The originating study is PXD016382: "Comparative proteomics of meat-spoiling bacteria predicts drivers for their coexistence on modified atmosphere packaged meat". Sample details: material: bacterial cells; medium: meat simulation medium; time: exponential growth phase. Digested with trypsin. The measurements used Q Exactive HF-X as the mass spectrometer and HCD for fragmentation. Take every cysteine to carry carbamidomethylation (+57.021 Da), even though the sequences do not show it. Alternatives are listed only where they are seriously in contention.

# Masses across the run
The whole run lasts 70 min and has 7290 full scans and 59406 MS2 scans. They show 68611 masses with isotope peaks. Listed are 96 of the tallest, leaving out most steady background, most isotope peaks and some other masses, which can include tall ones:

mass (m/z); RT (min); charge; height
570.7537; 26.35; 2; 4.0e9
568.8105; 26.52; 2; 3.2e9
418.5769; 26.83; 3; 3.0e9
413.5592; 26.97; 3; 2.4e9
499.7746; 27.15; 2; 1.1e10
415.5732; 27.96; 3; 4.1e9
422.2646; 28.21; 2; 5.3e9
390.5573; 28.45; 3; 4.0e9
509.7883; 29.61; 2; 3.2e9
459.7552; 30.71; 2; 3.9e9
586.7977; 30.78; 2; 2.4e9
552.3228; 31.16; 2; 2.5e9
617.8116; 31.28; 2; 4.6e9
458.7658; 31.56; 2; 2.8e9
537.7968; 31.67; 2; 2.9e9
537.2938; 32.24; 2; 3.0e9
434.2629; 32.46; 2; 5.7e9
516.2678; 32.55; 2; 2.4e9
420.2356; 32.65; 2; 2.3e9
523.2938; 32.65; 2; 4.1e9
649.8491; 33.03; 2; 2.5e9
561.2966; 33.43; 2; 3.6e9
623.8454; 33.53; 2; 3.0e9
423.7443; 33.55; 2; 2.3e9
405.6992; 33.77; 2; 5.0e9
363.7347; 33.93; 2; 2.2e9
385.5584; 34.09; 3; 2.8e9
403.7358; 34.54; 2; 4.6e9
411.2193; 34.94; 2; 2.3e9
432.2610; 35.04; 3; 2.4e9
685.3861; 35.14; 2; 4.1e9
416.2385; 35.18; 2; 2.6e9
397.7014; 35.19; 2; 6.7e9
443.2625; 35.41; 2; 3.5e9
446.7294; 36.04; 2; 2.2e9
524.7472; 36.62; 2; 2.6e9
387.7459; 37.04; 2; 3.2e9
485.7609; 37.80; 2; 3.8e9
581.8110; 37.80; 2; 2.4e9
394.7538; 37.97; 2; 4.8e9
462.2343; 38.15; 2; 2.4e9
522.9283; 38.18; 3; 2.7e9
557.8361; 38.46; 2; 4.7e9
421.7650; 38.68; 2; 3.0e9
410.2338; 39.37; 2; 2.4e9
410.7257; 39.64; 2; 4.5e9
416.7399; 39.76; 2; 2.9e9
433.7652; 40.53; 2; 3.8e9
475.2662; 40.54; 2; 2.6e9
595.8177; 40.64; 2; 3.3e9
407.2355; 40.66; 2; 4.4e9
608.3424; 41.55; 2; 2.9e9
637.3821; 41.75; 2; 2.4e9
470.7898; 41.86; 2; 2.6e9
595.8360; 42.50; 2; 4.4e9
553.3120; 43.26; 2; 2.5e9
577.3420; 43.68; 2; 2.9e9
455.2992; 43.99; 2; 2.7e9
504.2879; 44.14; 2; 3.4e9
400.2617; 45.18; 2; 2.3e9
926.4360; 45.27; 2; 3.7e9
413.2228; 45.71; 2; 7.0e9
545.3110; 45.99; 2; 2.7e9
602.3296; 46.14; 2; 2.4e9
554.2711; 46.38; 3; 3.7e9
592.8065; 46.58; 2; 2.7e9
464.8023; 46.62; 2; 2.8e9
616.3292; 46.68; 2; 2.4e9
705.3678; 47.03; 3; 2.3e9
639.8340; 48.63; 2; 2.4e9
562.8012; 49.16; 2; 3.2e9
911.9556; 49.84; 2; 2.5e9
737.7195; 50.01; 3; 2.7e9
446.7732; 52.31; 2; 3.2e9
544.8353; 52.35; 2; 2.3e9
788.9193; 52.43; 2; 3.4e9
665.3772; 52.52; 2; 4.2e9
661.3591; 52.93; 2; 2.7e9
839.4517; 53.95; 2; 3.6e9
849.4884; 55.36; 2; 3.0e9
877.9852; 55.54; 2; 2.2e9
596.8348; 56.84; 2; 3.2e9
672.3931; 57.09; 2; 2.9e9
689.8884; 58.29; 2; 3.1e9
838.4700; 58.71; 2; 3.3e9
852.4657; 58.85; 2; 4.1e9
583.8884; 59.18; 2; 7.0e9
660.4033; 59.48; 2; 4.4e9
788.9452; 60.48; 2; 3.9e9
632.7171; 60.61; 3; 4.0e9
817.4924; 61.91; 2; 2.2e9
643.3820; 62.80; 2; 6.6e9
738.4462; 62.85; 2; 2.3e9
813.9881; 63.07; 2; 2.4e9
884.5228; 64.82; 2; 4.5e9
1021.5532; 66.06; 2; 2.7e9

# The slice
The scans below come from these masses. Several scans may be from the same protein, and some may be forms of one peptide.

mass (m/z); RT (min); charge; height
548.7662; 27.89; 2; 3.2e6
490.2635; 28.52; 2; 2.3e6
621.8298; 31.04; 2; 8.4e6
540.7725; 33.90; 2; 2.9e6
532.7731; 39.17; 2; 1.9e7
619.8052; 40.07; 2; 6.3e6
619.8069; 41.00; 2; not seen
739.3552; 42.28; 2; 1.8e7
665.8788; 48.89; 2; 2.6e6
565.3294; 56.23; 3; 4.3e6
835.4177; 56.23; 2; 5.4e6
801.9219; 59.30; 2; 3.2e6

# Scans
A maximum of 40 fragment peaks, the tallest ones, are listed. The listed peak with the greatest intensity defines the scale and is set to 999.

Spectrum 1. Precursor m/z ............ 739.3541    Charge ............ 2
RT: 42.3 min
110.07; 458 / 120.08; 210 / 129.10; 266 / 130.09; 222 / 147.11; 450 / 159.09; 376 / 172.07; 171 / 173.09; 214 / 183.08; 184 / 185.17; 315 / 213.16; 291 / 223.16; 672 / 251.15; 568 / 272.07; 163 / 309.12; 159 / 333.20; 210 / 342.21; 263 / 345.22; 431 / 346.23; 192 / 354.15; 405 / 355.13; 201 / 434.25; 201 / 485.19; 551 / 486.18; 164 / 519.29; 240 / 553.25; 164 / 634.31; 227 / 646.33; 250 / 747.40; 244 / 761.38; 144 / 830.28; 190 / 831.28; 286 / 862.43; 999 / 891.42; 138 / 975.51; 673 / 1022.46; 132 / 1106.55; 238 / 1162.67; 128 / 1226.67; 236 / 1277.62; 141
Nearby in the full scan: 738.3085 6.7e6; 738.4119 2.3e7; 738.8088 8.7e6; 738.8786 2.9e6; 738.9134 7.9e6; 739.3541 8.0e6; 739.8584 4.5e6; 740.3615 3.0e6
Fragment annotation:
- 129.10: y1-H2O
- 130.09: y1-NH3
- 147.11: y1
- 172.07: GN internal
- 173.09: a2
- 183.08: b2-H2O
- 342.21: IDL internal
- 345.22: y3
- 354.15: b4-H2O
- 355.13: b4-NH3
- 485.19: b5-H2O
- 519.29: y5
- 634.31: y6
- 747.40: y7
- 862.43: y8
- 975.51: y9
- 1106.55: y10
- 1277.62: y12
Top candidate: EAGNMIDLDSSPTK
How sure: high, 99%
Source protein: Potassium-transporting ATPase ATP-binding subunit (kdpB, A0A2X0RXI4)

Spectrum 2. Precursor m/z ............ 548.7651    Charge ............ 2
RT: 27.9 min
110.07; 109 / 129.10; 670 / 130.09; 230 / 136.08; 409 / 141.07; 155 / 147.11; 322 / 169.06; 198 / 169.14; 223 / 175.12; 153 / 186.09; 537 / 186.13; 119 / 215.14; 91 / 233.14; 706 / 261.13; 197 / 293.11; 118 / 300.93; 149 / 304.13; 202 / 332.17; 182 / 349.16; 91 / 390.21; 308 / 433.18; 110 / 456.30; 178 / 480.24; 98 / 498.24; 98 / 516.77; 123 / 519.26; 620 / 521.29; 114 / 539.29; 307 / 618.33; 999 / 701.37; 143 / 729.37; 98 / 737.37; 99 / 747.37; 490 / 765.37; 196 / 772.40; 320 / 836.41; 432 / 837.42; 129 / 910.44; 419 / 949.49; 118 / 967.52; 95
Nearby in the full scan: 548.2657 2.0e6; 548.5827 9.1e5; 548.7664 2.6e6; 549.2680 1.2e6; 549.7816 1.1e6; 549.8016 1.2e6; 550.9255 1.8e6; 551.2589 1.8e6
Fragment annotation:
- 175.12: y1
- 233.14: a2
- 261.13: b2
- 332.17: b3
- 390.21: y4
- 516.77: precursor-CH4SO++
- 519.26: y5
- 618.33: y6
- 701.37: y7-CH4SO
- 765.37: y7
- 772.40: y8-CH4SO
- 836.41: y8
- 949.49: y9
Top candidate: M(ox)IAM(ox)VEGSAR
How sure: fairly high, 90%
Source protein: Potassium-transporting ATPase ATP-binding subunit (kdpB, A0A2X0RXI4)

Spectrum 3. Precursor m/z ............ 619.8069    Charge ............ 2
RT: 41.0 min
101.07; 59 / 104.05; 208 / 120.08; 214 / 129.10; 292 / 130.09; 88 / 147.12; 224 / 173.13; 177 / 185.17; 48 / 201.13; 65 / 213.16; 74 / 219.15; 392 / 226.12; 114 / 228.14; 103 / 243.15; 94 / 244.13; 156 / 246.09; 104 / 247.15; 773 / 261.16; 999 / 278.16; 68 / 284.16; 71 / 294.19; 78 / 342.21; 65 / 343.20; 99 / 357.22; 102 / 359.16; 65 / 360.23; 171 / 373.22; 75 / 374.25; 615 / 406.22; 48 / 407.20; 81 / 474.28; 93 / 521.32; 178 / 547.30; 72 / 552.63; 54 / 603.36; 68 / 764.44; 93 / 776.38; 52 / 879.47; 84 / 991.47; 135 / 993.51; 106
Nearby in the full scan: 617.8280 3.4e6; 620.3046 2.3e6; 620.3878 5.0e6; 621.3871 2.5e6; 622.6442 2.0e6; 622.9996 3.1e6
Fragment annotation:
- 101.07: Q immonium
- 104.05: M immonium
- 120.08: F immonium
- 129.10: y1-H2O
- 130.09: y1-NH3
- 147.12: y1
- 246.09: b2
- 294.19: y2
- 764.44: y6
- 879.47: y7
- 993.51: y8
Top candidate: MNNN(deam)TQQLFK
How sure: medium, 80%
Source protein: Peptidase M28 (CNY62_08980, A0A1D2K8P4), if the peptide is right

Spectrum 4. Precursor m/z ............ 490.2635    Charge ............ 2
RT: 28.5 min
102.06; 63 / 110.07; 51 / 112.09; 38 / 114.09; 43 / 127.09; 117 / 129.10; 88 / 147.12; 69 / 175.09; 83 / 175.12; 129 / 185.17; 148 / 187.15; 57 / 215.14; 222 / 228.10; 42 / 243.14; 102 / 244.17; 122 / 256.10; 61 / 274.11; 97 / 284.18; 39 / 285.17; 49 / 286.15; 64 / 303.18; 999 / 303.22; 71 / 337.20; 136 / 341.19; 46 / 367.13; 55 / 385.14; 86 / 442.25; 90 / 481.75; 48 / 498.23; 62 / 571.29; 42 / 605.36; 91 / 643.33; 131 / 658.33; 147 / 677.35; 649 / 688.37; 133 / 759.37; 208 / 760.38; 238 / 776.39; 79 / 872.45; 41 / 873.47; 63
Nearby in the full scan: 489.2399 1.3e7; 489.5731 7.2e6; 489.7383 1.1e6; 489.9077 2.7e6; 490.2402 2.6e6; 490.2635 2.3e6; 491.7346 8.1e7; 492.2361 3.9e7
Fragment annotation:
- 175.12: y1
- 187.15: a2
- 215.14: b2
- 286.15: y2-NH3
- 303.18: y2
- 481.75: precursor-NH3++
- 677.35: b6
Top candidate: ITM(ox)AMIQR
How sure: low, 55%
Could also be: ITMAM(ox)IQR, very low, 25%
Same sequence; the site is what is uncertain.
Source protein: Protein translocase subunit SecA (secA, A0AAW9JZ44, Carnobacterium maltaromaticum), if the peptide is right

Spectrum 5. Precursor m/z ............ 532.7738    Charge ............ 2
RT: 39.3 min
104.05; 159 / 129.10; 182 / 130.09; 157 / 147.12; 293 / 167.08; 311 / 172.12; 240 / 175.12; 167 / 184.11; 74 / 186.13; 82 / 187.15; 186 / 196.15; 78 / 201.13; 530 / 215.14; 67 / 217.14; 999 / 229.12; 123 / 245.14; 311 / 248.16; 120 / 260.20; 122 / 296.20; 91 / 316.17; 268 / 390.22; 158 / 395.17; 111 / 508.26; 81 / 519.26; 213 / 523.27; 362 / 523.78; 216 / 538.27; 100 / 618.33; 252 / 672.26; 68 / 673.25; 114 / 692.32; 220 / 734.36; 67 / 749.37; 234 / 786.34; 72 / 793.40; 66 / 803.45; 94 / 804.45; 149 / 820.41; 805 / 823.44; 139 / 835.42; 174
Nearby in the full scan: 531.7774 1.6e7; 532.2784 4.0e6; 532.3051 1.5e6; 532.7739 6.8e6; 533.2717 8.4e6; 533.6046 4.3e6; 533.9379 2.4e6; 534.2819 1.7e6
Against scan 2, the neutral mass is about 31.98 Da lighter. Recurring here: that scan's y1, y4, y5 and y6.
Fragment annotation:
- 104.05: M immonium
- 175.12: y1
- 201.13: VE-CO internal
- 217.14: a2
- 229.12: VE internal
- 245.14: b2
- 316.17: b3
- 390.22: y4
- 519.26: y5
- 618.33: y6
- 749.37: y7
- 820.41: y8
Top candidate: MIAMVEGSAR
How sure: high, 99%
Source protein: Potassium-transporting ATPase ATP-binding subunit (kdpB, A0A2X0RXI4)

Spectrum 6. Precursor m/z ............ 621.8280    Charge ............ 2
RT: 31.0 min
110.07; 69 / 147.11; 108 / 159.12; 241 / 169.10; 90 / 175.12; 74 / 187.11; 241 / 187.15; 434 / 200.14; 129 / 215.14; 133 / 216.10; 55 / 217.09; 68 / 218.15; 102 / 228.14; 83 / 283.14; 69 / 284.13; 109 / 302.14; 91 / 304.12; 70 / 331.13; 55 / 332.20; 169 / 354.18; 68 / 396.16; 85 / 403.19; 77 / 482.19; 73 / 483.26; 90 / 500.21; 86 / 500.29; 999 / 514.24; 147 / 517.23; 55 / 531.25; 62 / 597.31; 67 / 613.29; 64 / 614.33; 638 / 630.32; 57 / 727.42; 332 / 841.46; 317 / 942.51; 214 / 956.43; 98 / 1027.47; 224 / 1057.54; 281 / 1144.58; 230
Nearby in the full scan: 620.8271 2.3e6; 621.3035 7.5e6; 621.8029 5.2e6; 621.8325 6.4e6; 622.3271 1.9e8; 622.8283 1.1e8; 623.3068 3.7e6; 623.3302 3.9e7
Fragment annotation:
- 110.07: H immonium
- 147.11: y1
- 200.14: a2
- 228.14: b2
- 354.18: y3-NH3
- 613.29: b6-NH3
- 630.32: b6
Top candidate: NLTTEAELHSK
How sure: fairly high, 90%
Source protein: CAP domain-containing protein (CNY62_02270, A0A1D2KU14)

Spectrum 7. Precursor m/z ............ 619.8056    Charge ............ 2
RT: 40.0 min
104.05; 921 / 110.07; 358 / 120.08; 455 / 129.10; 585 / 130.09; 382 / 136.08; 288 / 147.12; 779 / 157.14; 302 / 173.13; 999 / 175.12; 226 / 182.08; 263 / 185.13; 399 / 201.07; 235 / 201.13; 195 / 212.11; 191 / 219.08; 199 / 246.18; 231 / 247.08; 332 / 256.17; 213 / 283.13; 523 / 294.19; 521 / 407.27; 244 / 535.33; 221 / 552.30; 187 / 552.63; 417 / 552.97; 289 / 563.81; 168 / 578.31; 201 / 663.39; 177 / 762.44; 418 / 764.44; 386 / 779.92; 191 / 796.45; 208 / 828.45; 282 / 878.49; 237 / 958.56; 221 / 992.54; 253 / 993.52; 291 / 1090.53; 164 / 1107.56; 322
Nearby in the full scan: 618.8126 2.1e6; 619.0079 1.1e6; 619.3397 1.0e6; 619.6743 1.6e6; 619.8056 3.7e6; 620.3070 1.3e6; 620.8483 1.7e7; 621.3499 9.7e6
Fragment annotation:
- 104.05: M immonium
- 120.08: F immonium
- 129.10: y1-H2O
- 130.09: y1-NH3
- 147.12: y1
- 219.08: a2
- 247.08: b2
- 294.19: y2
- 407.27: y3
- 535.33: y4
- 663.39: y5
- 764.44: y6
- 878.49: y7
- 992.54: y8
- 1090.53: y9-NH3
- 1107.56: y9
Top candidate: MN(deam)NNTQQLFK
How sure: high, 98%
Source protein: Peptidase M28 (CNY62_08980, A0A1D2K8P4)

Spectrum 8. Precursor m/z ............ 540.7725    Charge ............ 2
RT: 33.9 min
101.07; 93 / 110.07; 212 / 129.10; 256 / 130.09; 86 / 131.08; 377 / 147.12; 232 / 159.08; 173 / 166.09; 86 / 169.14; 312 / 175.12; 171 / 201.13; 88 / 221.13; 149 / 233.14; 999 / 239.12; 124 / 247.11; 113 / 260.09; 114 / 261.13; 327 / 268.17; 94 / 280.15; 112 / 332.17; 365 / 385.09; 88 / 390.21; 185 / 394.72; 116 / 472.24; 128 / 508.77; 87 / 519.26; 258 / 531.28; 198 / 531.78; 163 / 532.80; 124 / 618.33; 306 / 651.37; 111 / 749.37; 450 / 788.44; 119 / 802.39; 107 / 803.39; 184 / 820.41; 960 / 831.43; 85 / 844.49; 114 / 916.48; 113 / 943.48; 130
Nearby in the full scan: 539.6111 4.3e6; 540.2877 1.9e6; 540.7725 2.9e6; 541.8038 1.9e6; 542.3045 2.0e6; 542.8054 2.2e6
Compared with scan 2, the neutral mass is about 15.99 Da lighter. The peaks in common include that scan's b2, b3, y1, y4, y5 and y6. Shifted by that mass: that scan's y7 to 749.37, y8 to 820.41.
Fragment annotation:
- 131.08: SA-CO internal
- 159.08: SA internal
- 175.12: y1
- 233.14: a2
- 261.13: b2
- 268.17: b3-CH4SO
- 332.17: b3
- 390.21: y4
- 508.77: precursor-CH4SO++
- 519.26: y5
- 618.33: y6
- 749.37: y7
- 802.39: y8-H2O
- 820.41: y8
Top candidate: M(ox)IAMVEGSAR
How sure: high, 99%
Source protein: Potassium-transporting ATPase ATP-binding subunit (kdpB, A0A2X0RXI4)

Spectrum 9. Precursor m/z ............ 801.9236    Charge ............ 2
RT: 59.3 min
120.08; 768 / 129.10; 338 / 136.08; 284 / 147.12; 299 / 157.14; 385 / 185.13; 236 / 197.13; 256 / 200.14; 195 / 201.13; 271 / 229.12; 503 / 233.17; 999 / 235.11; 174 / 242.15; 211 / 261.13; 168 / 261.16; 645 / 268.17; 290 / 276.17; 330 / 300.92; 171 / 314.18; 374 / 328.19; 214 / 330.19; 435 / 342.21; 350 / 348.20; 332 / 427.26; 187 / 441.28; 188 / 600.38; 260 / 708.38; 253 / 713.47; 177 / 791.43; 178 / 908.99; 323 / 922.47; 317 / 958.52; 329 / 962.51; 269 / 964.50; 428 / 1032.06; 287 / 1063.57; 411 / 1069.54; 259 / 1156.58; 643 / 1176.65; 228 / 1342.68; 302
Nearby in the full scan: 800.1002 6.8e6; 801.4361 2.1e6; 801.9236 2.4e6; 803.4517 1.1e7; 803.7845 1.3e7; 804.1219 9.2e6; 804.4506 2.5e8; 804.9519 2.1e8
Fragment annotation:
- 120.08: F immonium
- 129.10: y1-H2O
- 147.12: y1
- 233.17: a2
- 261.16: b2
- 330.19: b3-H2O
- 348.20: b3
- 791.43: y7
- 922.47: y8
- 1069.54: y9
- 1156.58: y10
- 1342.68: y12
Top candidate: LFSVSFMDSETLVK
How sure: high, 99%
Source protein: CAP domain-containing protein (CNY62_02270, A0A1D2KU14)
Another precursor seems to contribute: VDVLLVQQGLFDTR/2 at m/z 801.96, with y2 276.17, b3 314.18, b4 427.26, y6 708.38, y8 964.50, y9 1063.57, y10 1176.65

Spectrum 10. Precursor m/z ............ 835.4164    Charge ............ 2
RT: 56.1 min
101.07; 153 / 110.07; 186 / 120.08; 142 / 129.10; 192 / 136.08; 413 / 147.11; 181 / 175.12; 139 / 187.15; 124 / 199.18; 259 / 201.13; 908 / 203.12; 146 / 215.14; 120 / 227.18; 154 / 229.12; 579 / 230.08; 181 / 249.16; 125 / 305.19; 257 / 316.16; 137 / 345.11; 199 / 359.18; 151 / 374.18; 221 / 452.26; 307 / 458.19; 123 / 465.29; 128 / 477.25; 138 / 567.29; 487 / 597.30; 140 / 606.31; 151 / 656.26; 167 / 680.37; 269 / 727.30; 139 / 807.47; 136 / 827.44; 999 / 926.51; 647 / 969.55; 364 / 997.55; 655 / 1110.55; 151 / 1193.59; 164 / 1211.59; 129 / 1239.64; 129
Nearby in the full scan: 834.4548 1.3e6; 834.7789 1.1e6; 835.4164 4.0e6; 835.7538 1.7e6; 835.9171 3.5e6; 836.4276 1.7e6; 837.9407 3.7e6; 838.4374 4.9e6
Fragment annotation:
- 101.07: Q immonium
- 120.08: F immonium
- 129.10: y1-H2O
- 147.11: y1
- 201.13: a2
- 229.12: b2
- 230.08: DN internal
- 305.19: y3
- 316.16: b3
- 452.26: y4
- 567.29: y5
- 656.26: b6-NH3
- 680.37: y6
- 727.30: b7-NH3
- 827.44: y7
- 926.51: y8
- 997.55: y9
Top candidate: DLSDNQAVFIDFSAK
How sure: high, 99%
Source protein: Potassium-transporting ATPase ATP-binding subunit (kdpB, A0A2X0RXI4)

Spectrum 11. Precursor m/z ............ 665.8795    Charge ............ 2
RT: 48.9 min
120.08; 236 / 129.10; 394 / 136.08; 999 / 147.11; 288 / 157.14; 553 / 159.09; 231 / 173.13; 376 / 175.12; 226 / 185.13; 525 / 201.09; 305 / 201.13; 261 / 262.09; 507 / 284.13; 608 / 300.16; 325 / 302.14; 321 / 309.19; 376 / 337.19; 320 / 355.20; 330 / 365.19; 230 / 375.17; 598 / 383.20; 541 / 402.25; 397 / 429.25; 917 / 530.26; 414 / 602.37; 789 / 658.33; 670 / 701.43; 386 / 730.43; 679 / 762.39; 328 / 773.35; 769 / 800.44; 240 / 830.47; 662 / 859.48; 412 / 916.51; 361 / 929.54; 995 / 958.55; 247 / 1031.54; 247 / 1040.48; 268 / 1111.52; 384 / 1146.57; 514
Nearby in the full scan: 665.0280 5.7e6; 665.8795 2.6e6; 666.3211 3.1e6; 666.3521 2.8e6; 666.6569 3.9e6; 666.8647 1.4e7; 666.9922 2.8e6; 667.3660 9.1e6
Fragment annotation: no assignments
Top candidate: none found

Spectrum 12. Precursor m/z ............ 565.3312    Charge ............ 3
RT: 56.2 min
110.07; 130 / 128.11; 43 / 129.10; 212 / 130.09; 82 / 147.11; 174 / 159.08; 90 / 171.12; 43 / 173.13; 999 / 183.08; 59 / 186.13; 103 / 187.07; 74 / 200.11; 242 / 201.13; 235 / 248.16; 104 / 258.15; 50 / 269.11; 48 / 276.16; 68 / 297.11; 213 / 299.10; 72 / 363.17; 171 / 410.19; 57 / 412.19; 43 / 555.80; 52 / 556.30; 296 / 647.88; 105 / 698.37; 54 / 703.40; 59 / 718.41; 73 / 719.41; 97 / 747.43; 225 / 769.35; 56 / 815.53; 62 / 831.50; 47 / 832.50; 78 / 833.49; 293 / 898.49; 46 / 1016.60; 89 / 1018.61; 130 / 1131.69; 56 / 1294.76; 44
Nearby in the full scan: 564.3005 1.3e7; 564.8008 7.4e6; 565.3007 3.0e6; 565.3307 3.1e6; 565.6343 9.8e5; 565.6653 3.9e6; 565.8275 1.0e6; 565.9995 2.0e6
Fragment annotation:
- 129.10: y1-H2O
- 130.09: y1-NH3
- 147.11: y1
- 171.12: IG internal
- 173.13: a2
- 186.13: GK internal
- 200.11: AQ internal
- 201.13: b2
- 258.15: y2-H2O
- 276.16: y2
- 363.17: AQY internal
- 647.88: y11++
- 703.40: y12-NH3++
- 719.41: y6-NH3
- 747.43: y13++
- 833.49: y7
- 1018.61: y9
- 1131.69: y10
- 1294.76: y11
Top candidate: SIAQYIGKPFSLIEK
How sure: high, 99%
Source protein: CAP domain-containing protein (CNY62_02270, A0A1D2KU14)

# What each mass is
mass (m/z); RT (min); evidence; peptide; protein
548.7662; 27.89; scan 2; M(ox)IAM(ox)VEGSAR; kdpB
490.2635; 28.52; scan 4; ITM(ox)AMIQR (uncertain); secA, if the peptide is right
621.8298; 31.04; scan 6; NLTTEAELHSK; CAP domain-containing protein (A0A1D2KU14)
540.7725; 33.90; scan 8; M(ox)IAMVEGSAR; kdpB
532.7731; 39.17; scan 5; MIAMVEGSAR; kdpB
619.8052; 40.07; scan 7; MN(deam)NNTQQLFK; Peptidase M28 (A0A1D2K8P4)
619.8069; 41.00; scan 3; MNNN(deam)TQQLFK (uncertain); Peptidase M28 (A0A1D2K8P4), if the peptide is right
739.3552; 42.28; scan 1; EAGNMIDLDSSPTK; kdpB
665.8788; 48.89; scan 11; unknown; -
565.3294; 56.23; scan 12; SIAQYIGKPFSLIEK; CAP domain-containing protein (A0A1D2KU14)
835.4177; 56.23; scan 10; DLSDNQAVFIDFSAK; kdpB
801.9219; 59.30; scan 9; LFSVSFMDSETLVK; CAP domain-containing protein (A0A1D2KU14)

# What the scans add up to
- Scans 1, 2, 5, 8 and 10: 3 peptides of Potassium-transporting ATPase ATP-binding subunit (kdpB, A0A2X0RXI4). These scans cover residues 198-207, 367-381 and 545-558 of its 683 residues.
- Scans 6, 9 and 12: 3 peptides of CAP domain-containing protein (CNY62_02270, A0A1D2KU14). These scans cover residues 61-75, 189-202 and 257-267 of its 354 residues.